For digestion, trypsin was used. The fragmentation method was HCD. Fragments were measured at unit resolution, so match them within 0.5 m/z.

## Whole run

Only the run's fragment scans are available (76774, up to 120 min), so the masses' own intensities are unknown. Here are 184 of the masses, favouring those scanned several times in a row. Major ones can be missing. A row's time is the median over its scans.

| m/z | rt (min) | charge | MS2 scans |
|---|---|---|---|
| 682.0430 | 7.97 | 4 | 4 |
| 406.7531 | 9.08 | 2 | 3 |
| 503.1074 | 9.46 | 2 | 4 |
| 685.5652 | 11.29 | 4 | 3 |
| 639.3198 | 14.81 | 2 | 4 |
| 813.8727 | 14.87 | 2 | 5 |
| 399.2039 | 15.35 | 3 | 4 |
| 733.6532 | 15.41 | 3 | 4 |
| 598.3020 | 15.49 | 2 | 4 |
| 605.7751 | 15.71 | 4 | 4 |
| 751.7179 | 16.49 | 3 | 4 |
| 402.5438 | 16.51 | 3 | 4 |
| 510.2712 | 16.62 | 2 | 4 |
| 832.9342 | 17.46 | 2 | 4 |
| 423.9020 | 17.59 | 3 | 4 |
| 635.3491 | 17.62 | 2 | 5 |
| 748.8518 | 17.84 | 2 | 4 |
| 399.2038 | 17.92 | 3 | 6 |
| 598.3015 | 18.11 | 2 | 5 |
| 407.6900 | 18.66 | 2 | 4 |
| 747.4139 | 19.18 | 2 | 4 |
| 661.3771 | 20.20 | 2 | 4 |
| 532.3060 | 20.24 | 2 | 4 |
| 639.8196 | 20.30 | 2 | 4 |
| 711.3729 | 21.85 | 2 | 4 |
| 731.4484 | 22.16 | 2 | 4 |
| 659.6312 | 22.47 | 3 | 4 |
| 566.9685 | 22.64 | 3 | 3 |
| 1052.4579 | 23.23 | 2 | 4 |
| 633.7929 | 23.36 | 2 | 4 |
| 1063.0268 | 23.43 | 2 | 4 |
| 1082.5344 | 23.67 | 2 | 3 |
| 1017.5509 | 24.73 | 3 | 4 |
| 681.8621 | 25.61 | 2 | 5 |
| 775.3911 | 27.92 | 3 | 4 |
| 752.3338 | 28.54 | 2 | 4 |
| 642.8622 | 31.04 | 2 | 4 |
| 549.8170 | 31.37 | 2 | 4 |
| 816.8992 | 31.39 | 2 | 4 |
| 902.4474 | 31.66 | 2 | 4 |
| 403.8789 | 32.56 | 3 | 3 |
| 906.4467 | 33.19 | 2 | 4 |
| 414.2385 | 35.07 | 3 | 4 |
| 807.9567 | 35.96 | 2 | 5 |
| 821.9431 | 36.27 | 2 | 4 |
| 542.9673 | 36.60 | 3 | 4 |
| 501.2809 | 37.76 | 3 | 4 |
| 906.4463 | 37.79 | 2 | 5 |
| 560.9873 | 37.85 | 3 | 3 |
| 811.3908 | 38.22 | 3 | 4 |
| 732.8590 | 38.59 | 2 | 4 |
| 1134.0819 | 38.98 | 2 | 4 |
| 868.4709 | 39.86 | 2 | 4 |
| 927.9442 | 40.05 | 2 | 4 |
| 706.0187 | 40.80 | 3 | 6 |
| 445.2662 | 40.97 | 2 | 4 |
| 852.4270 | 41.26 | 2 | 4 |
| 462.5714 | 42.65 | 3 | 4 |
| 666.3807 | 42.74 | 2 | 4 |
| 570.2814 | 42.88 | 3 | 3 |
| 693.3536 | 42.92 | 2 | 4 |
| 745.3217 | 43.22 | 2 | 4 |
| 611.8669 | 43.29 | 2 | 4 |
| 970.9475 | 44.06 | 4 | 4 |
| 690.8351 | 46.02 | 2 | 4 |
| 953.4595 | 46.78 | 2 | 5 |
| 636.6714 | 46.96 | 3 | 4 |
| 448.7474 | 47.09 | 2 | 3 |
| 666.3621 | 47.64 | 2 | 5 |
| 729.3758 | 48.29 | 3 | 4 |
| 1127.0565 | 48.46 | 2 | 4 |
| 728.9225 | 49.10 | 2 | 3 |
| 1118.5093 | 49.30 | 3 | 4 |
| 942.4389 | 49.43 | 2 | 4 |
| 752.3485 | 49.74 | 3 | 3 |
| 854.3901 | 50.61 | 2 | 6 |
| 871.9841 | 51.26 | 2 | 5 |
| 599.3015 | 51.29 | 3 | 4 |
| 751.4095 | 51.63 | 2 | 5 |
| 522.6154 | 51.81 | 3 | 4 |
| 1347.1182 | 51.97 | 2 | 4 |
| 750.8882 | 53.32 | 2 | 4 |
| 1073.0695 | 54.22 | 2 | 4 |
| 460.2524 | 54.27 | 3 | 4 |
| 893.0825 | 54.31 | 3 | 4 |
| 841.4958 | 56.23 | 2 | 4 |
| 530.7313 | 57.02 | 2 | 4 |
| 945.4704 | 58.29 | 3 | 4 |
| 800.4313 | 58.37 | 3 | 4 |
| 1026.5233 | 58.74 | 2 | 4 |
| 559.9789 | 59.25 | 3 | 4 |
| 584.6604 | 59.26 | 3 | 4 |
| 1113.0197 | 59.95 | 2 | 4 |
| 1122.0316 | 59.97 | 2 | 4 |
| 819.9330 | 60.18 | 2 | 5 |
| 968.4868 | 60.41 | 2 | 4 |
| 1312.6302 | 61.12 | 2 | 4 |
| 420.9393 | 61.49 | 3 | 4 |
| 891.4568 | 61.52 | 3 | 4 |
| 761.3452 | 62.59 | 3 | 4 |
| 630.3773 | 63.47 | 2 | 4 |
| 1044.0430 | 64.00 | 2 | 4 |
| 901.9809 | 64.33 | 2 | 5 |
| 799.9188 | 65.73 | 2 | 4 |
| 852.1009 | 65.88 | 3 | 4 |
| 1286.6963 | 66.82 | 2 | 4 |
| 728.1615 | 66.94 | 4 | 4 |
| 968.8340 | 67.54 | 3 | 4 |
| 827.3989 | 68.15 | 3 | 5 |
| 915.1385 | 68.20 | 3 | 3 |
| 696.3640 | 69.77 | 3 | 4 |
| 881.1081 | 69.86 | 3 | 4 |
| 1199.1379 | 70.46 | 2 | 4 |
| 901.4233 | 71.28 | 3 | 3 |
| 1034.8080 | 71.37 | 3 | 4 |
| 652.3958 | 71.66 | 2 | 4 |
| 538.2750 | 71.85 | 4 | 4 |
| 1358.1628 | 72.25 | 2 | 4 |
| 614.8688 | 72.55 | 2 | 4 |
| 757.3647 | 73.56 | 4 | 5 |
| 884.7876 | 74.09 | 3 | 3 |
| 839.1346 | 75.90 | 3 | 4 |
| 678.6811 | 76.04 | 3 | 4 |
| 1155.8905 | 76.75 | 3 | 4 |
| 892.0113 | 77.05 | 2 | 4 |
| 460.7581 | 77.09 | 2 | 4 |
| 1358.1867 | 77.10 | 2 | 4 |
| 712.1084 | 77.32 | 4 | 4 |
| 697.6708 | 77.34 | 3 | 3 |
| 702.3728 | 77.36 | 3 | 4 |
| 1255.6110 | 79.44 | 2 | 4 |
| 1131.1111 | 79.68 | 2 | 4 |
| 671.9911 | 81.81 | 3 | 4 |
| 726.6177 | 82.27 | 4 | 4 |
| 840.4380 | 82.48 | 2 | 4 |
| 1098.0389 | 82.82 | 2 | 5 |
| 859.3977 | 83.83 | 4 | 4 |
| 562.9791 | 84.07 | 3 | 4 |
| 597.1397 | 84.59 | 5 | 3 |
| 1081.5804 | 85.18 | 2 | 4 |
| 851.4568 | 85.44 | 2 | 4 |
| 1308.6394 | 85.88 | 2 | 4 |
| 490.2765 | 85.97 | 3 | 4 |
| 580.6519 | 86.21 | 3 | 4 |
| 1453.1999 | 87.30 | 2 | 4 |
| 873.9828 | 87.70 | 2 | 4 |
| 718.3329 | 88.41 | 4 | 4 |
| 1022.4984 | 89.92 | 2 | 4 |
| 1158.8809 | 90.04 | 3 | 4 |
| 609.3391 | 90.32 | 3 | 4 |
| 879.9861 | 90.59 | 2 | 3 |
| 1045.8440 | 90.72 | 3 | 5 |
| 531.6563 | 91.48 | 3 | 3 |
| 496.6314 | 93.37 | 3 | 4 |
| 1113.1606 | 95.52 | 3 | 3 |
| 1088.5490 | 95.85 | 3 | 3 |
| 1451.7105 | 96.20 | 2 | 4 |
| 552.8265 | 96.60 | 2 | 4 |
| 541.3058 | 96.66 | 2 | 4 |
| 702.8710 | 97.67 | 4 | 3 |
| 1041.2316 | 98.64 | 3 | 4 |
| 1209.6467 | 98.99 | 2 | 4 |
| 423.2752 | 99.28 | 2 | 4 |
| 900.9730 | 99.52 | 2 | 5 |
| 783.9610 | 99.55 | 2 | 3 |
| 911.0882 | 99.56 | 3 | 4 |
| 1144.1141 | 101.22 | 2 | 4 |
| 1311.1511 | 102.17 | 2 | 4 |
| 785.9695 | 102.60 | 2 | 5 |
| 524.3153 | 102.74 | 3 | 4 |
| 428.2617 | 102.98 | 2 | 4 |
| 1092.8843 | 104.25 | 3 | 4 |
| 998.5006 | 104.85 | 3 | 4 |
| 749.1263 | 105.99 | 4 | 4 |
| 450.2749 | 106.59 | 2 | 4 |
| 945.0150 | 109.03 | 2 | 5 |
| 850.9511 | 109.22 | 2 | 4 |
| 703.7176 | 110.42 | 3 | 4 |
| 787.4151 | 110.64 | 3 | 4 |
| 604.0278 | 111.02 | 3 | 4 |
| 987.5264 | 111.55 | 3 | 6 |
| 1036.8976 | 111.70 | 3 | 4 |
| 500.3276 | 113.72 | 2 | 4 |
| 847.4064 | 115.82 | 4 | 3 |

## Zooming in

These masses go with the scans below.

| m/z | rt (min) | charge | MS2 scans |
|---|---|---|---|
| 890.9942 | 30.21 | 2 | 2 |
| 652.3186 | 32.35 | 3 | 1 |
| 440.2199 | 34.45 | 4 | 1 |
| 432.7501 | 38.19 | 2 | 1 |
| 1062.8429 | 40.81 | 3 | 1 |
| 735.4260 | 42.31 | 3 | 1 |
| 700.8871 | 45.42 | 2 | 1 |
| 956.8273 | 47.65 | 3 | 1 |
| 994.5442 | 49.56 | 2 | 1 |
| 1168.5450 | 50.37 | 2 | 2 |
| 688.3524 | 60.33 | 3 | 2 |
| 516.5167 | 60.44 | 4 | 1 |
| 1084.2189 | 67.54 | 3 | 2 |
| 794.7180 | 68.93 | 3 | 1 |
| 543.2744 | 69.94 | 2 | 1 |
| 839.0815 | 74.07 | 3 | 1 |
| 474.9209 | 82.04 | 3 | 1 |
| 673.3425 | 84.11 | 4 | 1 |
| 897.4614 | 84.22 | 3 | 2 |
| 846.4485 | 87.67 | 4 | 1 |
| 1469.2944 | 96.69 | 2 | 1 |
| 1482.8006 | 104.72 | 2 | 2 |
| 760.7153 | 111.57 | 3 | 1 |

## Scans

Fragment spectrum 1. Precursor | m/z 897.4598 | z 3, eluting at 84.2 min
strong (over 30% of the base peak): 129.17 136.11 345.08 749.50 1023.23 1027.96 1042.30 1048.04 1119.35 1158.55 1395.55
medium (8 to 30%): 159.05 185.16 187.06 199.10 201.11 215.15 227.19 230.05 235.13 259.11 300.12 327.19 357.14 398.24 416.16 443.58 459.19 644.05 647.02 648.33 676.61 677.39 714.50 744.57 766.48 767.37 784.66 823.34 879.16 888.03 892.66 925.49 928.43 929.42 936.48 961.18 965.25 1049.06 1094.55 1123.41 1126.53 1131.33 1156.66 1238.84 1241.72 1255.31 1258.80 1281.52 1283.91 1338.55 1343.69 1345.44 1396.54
Best candidate: TIDDPRFSIIHGPFSALGEYVAER
Confidence: confident
Fragment matches: y20 3+ (749.50), imm(Y) (136.11), b10 or b21 2+ (1158.55), b19 2+ (1027.96), y13 (1395.55), y10 (1094.55), a2 (187.06), y7 (823.34), y13 isotope (1396.54), y20 2+ (1123.41), b11 2+ (648.33), y8 (936.48), b2 (215.15), y12 (1338.55), b17-H2O 2+ (925.49), y3-H2O (357.14), b23 2+ (1258.80), y6 (766.48), y22 2+ (1238.84), y11 (1241.72)

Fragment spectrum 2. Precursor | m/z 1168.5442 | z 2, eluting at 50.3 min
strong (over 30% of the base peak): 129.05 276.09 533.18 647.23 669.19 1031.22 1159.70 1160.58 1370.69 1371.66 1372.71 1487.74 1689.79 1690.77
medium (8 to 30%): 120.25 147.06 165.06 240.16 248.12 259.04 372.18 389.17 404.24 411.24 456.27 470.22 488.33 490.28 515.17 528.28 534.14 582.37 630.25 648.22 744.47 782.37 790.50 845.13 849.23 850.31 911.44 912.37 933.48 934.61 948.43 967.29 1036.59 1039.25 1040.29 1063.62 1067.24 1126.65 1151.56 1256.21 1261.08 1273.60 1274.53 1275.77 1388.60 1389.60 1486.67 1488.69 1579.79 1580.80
Best candidate: FQKENPGFDFSGAEISGNYTK
Confidence: confident
Fragment matches: b5 (647.23), b2 (276.09), y1-H2O (129.05), b4 (533.18), y19 2+ (1031.22), y6 (669.19), parent-H2O 2+ (1159.70), y16 (1689.79), y5 (582.37), y7 (782.37), y12 (1273.60), y2 or a2 (248.12), y12 isotope (1274.53), y13 (1388.60), y3 (411.24), y11 (1126.65), b5 isotope (648.22), b5-NH3 (630.25), b4 isotope (534.14), y8 (911.44), b4-H2O (515.17), y1 (147.06), b6 (744.47), y13 isotope (1389.60), b8 (948.43), b3 (404.24), b2-NH3 (259.04)

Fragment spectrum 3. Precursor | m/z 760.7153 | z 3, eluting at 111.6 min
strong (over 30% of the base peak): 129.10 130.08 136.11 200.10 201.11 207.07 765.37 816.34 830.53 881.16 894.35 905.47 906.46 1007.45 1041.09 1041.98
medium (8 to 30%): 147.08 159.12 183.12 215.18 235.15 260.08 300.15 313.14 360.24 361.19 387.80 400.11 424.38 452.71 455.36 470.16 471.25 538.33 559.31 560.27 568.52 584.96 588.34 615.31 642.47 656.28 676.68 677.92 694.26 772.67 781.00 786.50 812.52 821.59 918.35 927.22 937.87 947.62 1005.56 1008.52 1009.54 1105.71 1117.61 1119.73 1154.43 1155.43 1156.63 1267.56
Best candidate: AQAEAEGLDKIFIEAGFEWR
Confidence: confident
Fragment matches: y18 2+ (1041.09), b2 (200.10), b3 2+ (136.11), y15 2+ (905.47), y7 (894.35), y6 (765.37), y8 (1007.45), y9 (1154.43), b2-NH3 (183.12), y5 (694.26), y13 2+ (812.52), imm(W) (159.12), y9 isotope (1155.43), y17 2+ (1005.56), y8 isotope (1008.52), y2 (361.19), b5 (471.25), y10 (1267.56), b4 (400.11)

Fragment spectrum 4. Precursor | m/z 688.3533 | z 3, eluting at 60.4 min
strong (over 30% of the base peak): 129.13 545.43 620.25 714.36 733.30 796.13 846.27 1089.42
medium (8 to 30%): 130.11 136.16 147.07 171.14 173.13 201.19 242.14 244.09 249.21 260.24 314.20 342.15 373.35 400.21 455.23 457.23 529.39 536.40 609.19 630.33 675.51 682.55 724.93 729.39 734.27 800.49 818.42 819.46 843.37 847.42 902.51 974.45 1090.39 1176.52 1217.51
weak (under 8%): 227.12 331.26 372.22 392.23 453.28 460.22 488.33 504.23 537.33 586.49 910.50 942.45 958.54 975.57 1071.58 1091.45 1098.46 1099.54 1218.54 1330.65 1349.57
Best candidate: RGADGYLLKDMEPEDLLK
Confidence: confident
Fragment matches: b15 2+ or b8 (846.27), a1 or y1-H2O (129.13), b7 (733.30), y9 (1089.42), y6 (714.36), b10 2+ or y9 2+ (545.43), b6 (620.25), y1 (147.07), y8 or b9 (974.45), a8 (818.42), b12 2+ (675.51), b7 isotope (734.27), imm(Y) (136.16), b4 (400.21), y7 (843.37), b16 2+ (902.51), y10 (1217.51), y9 isotope (1090.39), y2 (260.24), parent-H2O 3+ (682.55), y3 (373.35), y10 2+ (609.19), b5 (457.23), y2-H2O (242.14), y10 isotope (1218.54), y4 (488.33), a4 (372.22), b12 (1349.57), y11 (1330.65)

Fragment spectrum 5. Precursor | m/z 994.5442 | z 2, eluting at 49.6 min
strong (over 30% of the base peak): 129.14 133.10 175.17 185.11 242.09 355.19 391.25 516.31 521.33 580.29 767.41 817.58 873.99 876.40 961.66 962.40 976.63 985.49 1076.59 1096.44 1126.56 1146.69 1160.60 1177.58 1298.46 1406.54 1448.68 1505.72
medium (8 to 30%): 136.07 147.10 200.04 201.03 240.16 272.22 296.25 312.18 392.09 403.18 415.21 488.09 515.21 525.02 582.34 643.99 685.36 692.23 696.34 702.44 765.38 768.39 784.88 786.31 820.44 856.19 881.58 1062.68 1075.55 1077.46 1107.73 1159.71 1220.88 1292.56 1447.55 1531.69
Best candidate: LQIKVNDEGIIEDARFK
Confidence: confident
Fragment matches: b2 (242.09), parent-H2O 2+ (985.49), y12 (1406.54), y1-H2O (129.14), y14 2+ (817.58), y15 2+ (873.99), y4 (521.33), y13 (1505.72), b3 (355.19), y10 (1177.58), y6 (765.38), b5 (582.34), y9 2+ (525.02), y1 (147.10), y11 (1292.56), b6 (696.34)

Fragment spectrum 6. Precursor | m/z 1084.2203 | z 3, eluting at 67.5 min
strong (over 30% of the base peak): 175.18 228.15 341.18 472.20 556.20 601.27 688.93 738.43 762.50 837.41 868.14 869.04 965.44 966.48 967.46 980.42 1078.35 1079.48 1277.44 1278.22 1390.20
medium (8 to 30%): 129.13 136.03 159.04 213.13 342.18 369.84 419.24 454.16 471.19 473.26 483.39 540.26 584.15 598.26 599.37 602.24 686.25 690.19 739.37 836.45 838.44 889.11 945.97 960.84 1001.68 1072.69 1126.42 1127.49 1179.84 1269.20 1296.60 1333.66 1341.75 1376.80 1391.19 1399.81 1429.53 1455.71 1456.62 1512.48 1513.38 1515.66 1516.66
Best candidate: VQIIDQPVKYTTEPDGSNWLEVHEPLSR
Confidence: confident
Fragment matches: y4 (472.20), b2 (228.15), y8 (966.48), y7 (837.41), y6 (738.43), b3 (341.18), parent-H2O 3+ (1078.35), y13 2+ (762.50), y5 (601.27), y1 (175.18), y8 isotope (967.46), y22 2+ (1277.44), y15 2+ (868.14), b24 2+ (1390.20), y6 isotope (739.37), imm(Y) (136.03), b13 (1515.66), y7 isotope (838.44), y20 2+ (1179.84), y25 2+ (1455.71), b4 or y4-H2O (454.16), y4 isotope (473.26), y5 isotope (602.24), imm(W) (159.04), b13 isotope (1516.66), y26 2+ (1512.48), y9 2+ (540.26), y6 2+ (369.84), y7 2+ (419.24), y23 2+ (1341.75)

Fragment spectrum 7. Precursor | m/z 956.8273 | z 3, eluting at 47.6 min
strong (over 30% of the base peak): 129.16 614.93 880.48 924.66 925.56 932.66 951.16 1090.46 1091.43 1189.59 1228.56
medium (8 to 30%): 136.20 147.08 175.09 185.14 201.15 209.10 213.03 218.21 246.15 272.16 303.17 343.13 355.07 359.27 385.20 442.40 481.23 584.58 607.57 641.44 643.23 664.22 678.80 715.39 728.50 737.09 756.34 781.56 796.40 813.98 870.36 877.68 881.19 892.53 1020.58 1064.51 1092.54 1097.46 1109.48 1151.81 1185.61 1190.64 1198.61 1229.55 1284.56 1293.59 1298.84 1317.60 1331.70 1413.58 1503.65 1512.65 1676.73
Best candidate: NGELTRTLNDAVEVKHADNTLTFGPR
Confidence: fairly confident
Fragment matches: b17 2+ (924.66), parent-H2O 3+ (951.16), y10 (1091.43), y11 (1228.56), y11 2+ (614.93), b16-H2O 2+ (880.48), b20 2+ (1090.46), y2 (272.16), y12 2+ (678.80), y10 isotope (1092.54), b12 or y23 2+ (1284.56), y11 isotope (1229.55), b10-NH3 (1097.46), a6 or b12 2+ (643.23), b13 (1413.58), y9 (1020.58), y13 2+ (728.50), y1 (175.09), b14 (1512.65), b11 (1185.61)

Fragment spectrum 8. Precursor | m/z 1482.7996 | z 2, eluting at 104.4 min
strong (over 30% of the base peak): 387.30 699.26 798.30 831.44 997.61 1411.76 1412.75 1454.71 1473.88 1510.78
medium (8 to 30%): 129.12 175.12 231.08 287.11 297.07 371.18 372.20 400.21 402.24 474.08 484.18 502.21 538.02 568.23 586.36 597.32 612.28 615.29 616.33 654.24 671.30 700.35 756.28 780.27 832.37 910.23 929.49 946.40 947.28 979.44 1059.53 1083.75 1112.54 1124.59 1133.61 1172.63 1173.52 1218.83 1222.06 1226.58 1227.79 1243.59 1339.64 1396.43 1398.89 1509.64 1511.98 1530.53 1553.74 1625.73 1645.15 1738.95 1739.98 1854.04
Best candidate: SQAIEGLVKANDIDVPAALIDSEIDVLR
Confidence: confident
Fragment matches: y13 (1411.76), y14 (1510.78), y7 (831.44), y13 isotope (1412.75), y3 (387.30), b14 (1454.71), b7 (699.26), b10 (997.61), parent-H2O 2+ (1473.88), b8 (798.30), b12 (1226.58), y1 (175.12), y23 2+ (1218.83), y15 (1625.73), y21 2+ (1133.61), b15 (1553.74), y8 (946.40), y4-H2O (484.18), y16 (1738.95), b13 (1339.64), y7 isotope (832.37), y10 (1172.63), b4 (400.21), b6 (586.36), y14 isotope (1511.98), y9 (1059.53), b3 (287.11), b6-H2O (568.23), y16 isotope (1739.98), y5 (615.29), b7 isotope (700.35), a7 (671.30), y8-NH3 (929.49), a4 (372.20), y4 (502.21), y5-H2O (597.32), b10-H2O (979.44), y8 isotope (947.28), y21-H2O 2+ (1124.59), y10 isotope (1173.52), y17 (1854.04), y11 (1243.59)

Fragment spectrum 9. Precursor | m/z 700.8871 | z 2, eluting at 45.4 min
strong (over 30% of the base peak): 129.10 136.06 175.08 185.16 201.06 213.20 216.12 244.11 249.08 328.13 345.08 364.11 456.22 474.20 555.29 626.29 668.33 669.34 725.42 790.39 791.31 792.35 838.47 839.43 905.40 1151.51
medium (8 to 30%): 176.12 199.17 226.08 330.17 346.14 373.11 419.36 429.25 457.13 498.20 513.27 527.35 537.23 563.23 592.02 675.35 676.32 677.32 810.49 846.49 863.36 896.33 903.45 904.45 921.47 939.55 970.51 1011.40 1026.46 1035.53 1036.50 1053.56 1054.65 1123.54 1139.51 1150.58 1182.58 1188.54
Best candidate: LVDKVIGITNEEA
Confidence: confident
Fragment matches: a2 (185.16), b8 (838.47), b6 (668.33), b5 (555.29), b2 (213.20), b7 (725.42), b4 (456.22), b6 isotope (669.34), b8 isotope (839.43), b3 (328.13), y6 (676.32), b9 (939.55), b5-H2O or y10 2+ (537.23), a5 (527.35), b10 (1053.56), y5 (563.23), y11 (1188.54), b11 2+ (592.02), b10-H2O (1035.53), a8 (810.49), b11 (1182.58), b9-H2O (921.47), y8 (846.49), b10 isotope (1054.65), b10-H2O isotope (1036.50)

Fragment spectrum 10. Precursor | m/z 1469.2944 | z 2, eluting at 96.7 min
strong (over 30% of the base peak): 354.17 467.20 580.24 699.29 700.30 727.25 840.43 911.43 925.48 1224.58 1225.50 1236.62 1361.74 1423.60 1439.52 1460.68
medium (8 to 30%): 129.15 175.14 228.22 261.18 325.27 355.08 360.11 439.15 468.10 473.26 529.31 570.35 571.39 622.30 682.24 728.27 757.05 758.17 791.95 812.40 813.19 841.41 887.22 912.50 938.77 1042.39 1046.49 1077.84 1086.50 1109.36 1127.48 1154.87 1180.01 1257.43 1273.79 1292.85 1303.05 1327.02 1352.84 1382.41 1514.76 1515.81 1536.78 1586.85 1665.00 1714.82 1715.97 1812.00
Best candidate: TDHILFIASGAFQIAKPSDLIPELQGR
Confidence: confident
Fragment matches: y11 (1224.58), y6 (699.29), b5 (580.24), b6 (727.25), y11 isotope (1225.50), b3 (354.17), y25 2+ (1361.74), b8 (911.43), b7 (840.43), b4 (467.20), parent-H2O 2+ (1460.68), y6 isotope (700.30), y23 2+ (1236.62), y13 (1423.60), y8 (925.48), y24 2+ (1292.85), b12 (1273.79), y12 (1352.84), b6 isotope (728.27), y6-NH3 (682.24), a4 (439.15), y4 (473.26), b7 isotope (841.41), y16 (1812.00), b14 (1514.76), y10 (1127.48), y1 (175.14), b8 isotope (912.50), b26 2+ (1382.41), y7 (812.40), b4 isotope (468.10), y14 (1536.78), y3 (360.11), y15 (1665.00), b14 isotope (1515.81)

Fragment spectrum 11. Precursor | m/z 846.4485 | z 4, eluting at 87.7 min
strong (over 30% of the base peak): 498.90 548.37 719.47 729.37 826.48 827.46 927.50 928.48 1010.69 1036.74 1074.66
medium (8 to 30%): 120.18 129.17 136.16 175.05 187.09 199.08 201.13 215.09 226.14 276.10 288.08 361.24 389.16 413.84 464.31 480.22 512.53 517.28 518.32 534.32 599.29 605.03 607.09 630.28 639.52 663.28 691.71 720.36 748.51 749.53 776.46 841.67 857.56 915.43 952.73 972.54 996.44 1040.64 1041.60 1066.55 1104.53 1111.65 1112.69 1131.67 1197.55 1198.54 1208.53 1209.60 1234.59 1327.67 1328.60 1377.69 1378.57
Best candidate: GEEVDRIVGLEIGADDYIPKPFNPRELLAR at M+1
Confidence: tentative
Lower-ranked matches: GEEVDRIVGLEIGADDYIPKPFN(deam)PRELLAR [doubtful]
Fragment matches for the first candidate: y12 2+ (719.47), y18 2+ (1036.74), y19 3+ (729.37), b11 (1197.55), y16 2+ (972.54), y10 2+ (607.09), y14 2+ (857.56), y18 3+ (691.71), imm(F) (120.18), b2 (187.09), y1 (175.05), y15 2+ (915.43), imm(Y) (136.16), b11 2+ (599.29), a3 (288.08), b11 isotope (1198.54)

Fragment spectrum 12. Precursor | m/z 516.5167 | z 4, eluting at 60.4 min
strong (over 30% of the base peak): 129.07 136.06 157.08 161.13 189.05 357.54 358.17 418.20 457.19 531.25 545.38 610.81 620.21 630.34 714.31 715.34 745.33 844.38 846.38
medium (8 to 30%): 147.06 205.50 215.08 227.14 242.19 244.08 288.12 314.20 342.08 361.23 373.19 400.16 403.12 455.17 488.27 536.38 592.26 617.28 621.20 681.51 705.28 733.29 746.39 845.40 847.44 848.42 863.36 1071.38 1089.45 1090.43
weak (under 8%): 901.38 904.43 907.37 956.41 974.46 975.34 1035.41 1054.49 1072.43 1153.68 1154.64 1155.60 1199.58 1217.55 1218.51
The same neutral mass as scan 4, in a different charge state and at about the same time. Recurring here: that scan's b5, b6, b7, y1, y3, y4, y6 and y10.
Best candidate: RGADGYLLKDMEPEDLLK
Confidence: confident
Fragment matches: y9 2+ or b10 2+ (545.38), y6 (714.31), b5 (457.19), imm(Y) (136.06), a1 or y1-H2O (129.07), b6 (620.21), b8 (846.38), b11 2+ (610.81), y6 isotope (715.34), y5 (617.28), b7 (733.29), b6 isotope (621.20), b4 (400.16), y1 (147.06), y4 (488.27), a6 (592.26), y9 or b10 (1089.45), y2-H2O (242.19), b8 isotope (847.44), a7 (705.28), y3 (373.19), y10 (1217.55), y10-H2O (1199.58)

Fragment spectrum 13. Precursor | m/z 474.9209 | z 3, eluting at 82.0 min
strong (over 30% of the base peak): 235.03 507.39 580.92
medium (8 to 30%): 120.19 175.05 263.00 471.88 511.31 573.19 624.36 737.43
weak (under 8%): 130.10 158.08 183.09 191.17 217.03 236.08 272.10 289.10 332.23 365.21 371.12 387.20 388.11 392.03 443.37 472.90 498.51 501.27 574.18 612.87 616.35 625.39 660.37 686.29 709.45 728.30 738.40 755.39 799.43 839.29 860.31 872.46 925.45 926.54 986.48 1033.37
Best candidate: DFFAGIRDIVGGR
Confidence: confident
Fragment matches: y11 2+ (580.92), a2 (235.03), y10 2+ (507.39), y9 2+ (471.88), y1 (175.05), b2 (263.00), imm(F) (120.19), y3 (289.10), y5 (501.27), y4 (388.11), y3-NH3 (272.10), y6 (616.35), y1-NH3 (158.08), y9-NH3 (925.45), y8 2+ (443.37), y7-NH3 (755.39), y9-NH3 isotope (926.54)

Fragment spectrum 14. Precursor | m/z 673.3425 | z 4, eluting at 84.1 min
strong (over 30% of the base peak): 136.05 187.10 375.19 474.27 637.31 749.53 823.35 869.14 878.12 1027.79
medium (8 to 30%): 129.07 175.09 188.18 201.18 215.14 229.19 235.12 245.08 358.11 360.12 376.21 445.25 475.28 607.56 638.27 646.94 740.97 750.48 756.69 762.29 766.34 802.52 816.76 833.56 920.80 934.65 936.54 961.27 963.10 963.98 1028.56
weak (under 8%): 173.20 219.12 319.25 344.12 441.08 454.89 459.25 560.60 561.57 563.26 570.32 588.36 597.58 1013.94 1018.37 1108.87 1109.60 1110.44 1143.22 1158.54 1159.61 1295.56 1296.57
The same neutral mass as scan 1, in a different charge state and at about the same time. The peaks in common include scan 1's b2, b19 2+, y6, y7, y8 and y20 3+.
Best candidate: TIDDPRFSIIHGPFSALGEYVAER
Confidence: confident
Fragment matches: a2 (187.10), b16-H2O 2+ (869.14), imm(Y) (136.05), y7 (823.35), b16 2+ (878.12), y5 (637.31), y3 (375.19), y20 3+ (749.53), y4 (474.27), b19 2+ (1027.79), b2 (215.14), b18 2+ (963.10), b17 2+ (934.65), y1 (175.09), y5 isotope (638.27), y6 (766.34), y4 isotope (475.28), y3 isotope (376.21), y8 (936.54), b4 (445.25), y3-NH3 (358.11), y5 2+ (319.25), b11 (1295.56)

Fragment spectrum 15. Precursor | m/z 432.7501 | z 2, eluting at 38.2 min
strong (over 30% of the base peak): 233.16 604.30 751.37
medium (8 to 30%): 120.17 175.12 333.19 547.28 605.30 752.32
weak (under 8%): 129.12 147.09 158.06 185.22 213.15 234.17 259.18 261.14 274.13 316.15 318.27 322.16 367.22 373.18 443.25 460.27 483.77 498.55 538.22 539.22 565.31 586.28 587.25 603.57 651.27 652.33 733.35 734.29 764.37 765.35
Best candidate: LFGAKSNK
Confidence: confident
Fragment matches: y6 (604.30), a2 (233.16), y7 (751.37), imm(F) (120.17), y6 isotope (605.30), y7 isotope (752.32), y5 (547.28), y1-H2O (129.12), y1 (147.09), y5 2+ (274.13), y7-H2O (733.35)

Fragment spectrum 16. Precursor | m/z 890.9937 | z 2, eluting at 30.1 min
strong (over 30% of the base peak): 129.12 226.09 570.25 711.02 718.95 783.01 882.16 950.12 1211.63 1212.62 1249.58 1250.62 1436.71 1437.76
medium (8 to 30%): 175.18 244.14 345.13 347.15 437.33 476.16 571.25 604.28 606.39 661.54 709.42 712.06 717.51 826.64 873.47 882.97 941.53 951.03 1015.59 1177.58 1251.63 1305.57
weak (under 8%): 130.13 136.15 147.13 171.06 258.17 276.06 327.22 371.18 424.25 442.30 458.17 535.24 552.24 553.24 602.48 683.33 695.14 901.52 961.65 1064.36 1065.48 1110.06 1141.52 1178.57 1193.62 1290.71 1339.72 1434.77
Best candidate: TDKPQPVNALLKEAEK
Confidence: confident
Fragment matches: y1-H2O (129.12), y11 (1211.63), y13 (1436.71), y14 2+ (783.01), y13 2+ (718.95), y13 isotope (1437.76), y11 isotope (1212.62), parent-H2O 2+ (882.16), b5 (570.25), y11 2+ (606.39), y5 (604.28), y3 (347.15), b11 (1177.58), y4 (476.16), y6 (717.51), b3 (345.13), y9 (1015.59), b12 (1305.57), b5 isotope (571.25), y12-H2O 2+ (661.54), b3-H2O (327.22), y2-H2O (258.17), y12 (1339.72), y4-H2O (458.17), b5-NH3 (553.24), b13 (1434.77), y2 (276.06), b5-H2O (552.24), y11-H2O (1193.62), b4-H2O (424.25), b11 isotope (1178.57), y1 (147.13), y8 (901.52)

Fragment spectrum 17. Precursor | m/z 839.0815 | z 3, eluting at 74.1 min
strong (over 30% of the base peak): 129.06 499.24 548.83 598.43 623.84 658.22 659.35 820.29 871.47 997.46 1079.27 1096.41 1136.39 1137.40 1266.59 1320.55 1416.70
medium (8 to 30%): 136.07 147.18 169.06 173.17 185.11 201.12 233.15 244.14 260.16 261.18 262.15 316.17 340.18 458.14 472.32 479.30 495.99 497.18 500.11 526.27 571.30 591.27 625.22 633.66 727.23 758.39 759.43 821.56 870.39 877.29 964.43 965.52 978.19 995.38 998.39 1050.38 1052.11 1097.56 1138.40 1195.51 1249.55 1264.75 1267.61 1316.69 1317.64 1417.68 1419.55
Best candidate: RWDLSPQNVVAIGDSGNDAEMLK
Confidence: confident
Fragment matches: b9 2+ (548.83), y11 (1136.39), y11 isotope (1137.40), b5 (658.22), b8 2+ (499.24), b8 (997.46), b11 (1266.59), b9 (1096.41), y10 (1079.27), y7 (820.29), a1 or y1-H2O (129.06), b10 2+ (598.43), y13 (1320.55), b9 isotope (1097.56), y12 (1249.55), y8 (877.29), b10 (1195.51), y9 (964.43), b11 isotope (1267.61), y5 (591.27), b11 2+ (633.66), y14 (1419.55), b4 (571.30), b3 (458.14), y2 (260.16)

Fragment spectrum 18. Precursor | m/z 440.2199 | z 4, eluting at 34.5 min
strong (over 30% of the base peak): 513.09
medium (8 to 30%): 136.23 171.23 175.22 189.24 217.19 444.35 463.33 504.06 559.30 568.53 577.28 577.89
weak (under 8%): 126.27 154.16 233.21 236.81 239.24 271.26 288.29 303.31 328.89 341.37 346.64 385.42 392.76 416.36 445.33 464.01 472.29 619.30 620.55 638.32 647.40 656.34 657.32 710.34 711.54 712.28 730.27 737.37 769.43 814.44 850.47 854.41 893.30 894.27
Best candidate: unknown

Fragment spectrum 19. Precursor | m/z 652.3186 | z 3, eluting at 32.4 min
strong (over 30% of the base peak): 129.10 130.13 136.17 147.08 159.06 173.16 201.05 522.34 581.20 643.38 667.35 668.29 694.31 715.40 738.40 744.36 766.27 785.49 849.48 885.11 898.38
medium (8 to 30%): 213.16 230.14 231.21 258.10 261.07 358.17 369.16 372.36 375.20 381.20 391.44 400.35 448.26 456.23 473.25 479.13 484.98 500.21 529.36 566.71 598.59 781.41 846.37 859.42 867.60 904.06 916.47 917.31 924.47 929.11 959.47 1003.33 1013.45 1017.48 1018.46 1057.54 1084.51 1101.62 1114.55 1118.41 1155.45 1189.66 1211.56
Best candidate: WAKEREAGEGFGDFTVR
Confidence: confident
Fragment matches: y16 2+ (885.11), y15 2+ (849.48), imm(W) (159.06), y14 2+ (785.49), y6 (694.31), y4 (522.34), y8 (898.38), b2 (258.10), a2 (230.14), y15 3+ (566.71), b10 3+ (372.36), b9 2+ (529.36), y3 (375.20), b3-NH3 (369.16), a3 or y3-NH3 (358.17), y10 (1084.51), b9 (1057.54), b10 (1114.55), y11 (1155.45)

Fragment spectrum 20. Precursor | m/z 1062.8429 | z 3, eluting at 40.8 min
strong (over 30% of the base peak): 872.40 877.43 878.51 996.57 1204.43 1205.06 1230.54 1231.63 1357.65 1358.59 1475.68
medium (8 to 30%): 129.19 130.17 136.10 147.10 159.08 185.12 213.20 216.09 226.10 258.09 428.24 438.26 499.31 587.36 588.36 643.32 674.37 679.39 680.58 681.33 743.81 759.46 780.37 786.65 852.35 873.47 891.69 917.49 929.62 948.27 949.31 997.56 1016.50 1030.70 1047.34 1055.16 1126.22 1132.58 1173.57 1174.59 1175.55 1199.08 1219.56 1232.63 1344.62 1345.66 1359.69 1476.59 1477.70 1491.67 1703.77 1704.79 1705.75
Best candidate: ASGANYSFHKESTSFQDVGPQAPVGSVYQK
Confidence: fairly confident
Fragment matches: b23 2+ (1204.43), y8 (877.43), y12 (1230.54), y12 isotope (1231.63), b17 2+ or y25 3+ (929.62), b11-H2O (1174.59), y9 (948.27), y9 isotope (949.31), y11 (1173.57), b11-H2O isotope (1175.55), y6 (681.33), y11 2+ (587.36), imm(Y) (136.10), b2 (159.08), y3 (438.26), y2-NH3 (258.09), y1 (147.10), b3 (216.09), y7 (780.37), y15 2+ (786.65)

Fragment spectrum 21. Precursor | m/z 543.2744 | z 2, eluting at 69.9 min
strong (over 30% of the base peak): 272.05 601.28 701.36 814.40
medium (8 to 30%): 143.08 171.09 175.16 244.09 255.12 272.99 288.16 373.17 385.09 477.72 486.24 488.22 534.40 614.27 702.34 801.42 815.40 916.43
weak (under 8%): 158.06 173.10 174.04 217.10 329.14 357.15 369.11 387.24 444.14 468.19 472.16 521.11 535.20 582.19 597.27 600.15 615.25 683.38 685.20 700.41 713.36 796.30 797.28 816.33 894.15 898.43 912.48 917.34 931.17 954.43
Best candidate: (carb)-EVEAQLPEK
Confidence: fairly confident
Fragment matches: b2 (272.05), y7 (814.40), y5 (614.27), y7 isotope (815.40), y3 (373.17), y4 (486.24), parent-H2O 2+ (534.40), a2 (244.09), b5 (600.15), y7-H2O (796.30), b4 (472.16), b5-H2O (582.19), a4 (444.14), b6 (713.36), y4-H2O (468.19), y5 isotope (615.25), y5-NH3 (597.27), b1 (173.10)

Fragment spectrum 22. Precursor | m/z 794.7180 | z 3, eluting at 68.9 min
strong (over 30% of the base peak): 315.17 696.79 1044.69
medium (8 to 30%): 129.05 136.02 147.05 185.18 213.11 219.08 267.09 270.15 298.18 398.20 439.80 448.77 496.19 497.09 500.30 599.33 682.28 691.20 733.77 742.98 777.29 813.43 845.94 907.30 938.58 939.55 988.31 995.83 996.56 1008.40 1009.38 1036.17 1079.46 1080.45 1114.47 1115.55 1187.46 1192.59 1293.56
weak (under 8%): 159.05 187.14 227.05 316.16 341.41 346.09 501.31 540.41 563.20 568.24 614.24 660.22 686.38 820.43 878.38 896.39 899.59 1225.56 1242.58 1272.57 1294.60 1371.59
Best candidate: YMPN(deam)GGAVANITLATSESWRDK
Confidence: fairly confident
Fragment matches: y20 3+ (696.79), y20 2+ (1044.69), a2 (267.09), imm(Y) (136.02), y8 (1008.40), y18 2+ (938.58), y9 (1079.46), y5 (691.20), y19 2+ (995.83), y1-H2O (129.05), y11 (1293.56), y7 (907.30), y8 isotope (1009.38), y9 isotope (1080.45), y1 (147.05), y10 (1192.59), y15 2+ (845.94), imm(W) (159.05), y9 2+ (540.41), y6 (820.43), y11 isotope (1294.60), y5 2+ (346.09)

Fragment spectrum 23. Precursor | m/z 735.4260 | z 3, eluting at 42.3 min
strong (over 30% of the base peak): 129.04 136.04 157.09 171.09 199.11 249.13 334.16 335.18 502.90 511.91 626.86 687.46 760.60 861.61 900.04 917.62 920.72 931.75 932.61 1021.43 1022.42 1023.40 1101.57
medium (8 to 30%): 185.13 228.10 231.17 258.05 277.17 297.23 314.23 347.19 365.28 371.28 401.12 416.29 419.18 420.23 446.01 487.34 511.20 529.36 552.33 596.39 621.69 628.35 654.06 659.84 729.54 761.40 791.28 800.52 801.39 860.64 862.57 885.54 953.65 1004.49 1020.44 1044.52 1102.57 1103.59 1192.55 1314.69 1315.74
Best candidate: VKHPSEIVNVGDEITVKVLK
Confidence: confident
Fragment matches: y1-H2O (129.04), y10 (1101.57), y17 2+ (920.72), y6 (687.46), b9 2+ (502.90), b3-H2O (347.19), y10 isotope (1102.57), y18 3+ (659.84), b9 (1004.49), b7 (791.28), parent-H2O 3+ (729.54), b3 (365.28), y7 (800.52), y4 (487.34), b2 (228.10), y12 (1314.69), b10 2+ (552.33), y9 (1044.52), y11 3+ or y7 2+ (401.12), b8 2+ (446.01), y12 isotope (1315.74)

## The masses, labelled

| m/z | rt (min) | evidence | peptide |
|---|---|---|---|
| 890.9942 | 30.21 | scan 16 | TDKPQPVNALLKEAEK |
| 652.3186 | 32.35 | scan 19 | WAKEREAGEGFGDFTVR |
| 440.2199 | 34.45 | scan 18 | unlabelled |
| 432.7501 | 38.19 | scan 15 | LFGAKSNK |
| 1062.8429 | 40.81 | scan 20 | ASGANYSFHKESTSFQDVGPQAPVGSVYQK |
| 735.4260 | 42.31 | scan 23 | VKHPSEIVNVGDEITVKVLK |
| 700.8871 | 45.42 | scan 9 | LVDKVIGITNEEA |
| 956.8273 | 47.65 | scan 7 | NGELTRTLNDAVEVKHADNTLTFGPR |
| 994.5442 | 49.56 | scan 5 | LQIKVNDEGIIEDARFK |
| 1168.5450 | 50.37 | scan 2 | FQKENPGFDFSGAEISGNYTK |
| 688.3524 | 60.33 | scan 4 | RGADGYLLKDMEPEDLLK |
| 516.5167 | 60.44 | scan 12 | RGADGYLLKDMEPEDLLK |
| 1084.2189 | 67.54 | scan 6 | VQIIDQPVKYTTEPDGSNWLEVHEPLSR |
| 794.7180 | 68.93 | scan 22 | YMPN(deam)GGAVANITLATSESWRDK |
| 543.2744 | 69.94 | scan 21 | (carb)-EVEAQLPEK |
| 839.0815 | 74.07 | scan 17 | RWDLSPQNVVAIGDSGNDAEMLK |
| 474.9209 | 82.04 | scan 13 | DFFAGIRDIVGGR |
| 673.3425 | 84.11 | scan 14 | TIDDPRFSIIHGPFSALGEYVAER |
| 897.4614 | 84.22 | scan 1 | TIDDPRFSIIHGPFSALGEYVAER |
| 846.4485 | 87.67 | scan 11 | GEEVDRIVGLEIGADDYIPKPFNPRELLAR at M+1 (uncertain) |
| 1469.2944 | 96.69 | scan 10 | TDHILFIASGAFQIAKPSDLIPELQGR |
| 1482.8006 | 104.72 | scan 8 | SQAIEGLVKANDIDVPAALIDSEIDVLR |
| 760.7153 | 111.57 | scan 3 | AQAEAEGLDKIFIEAGFEWR |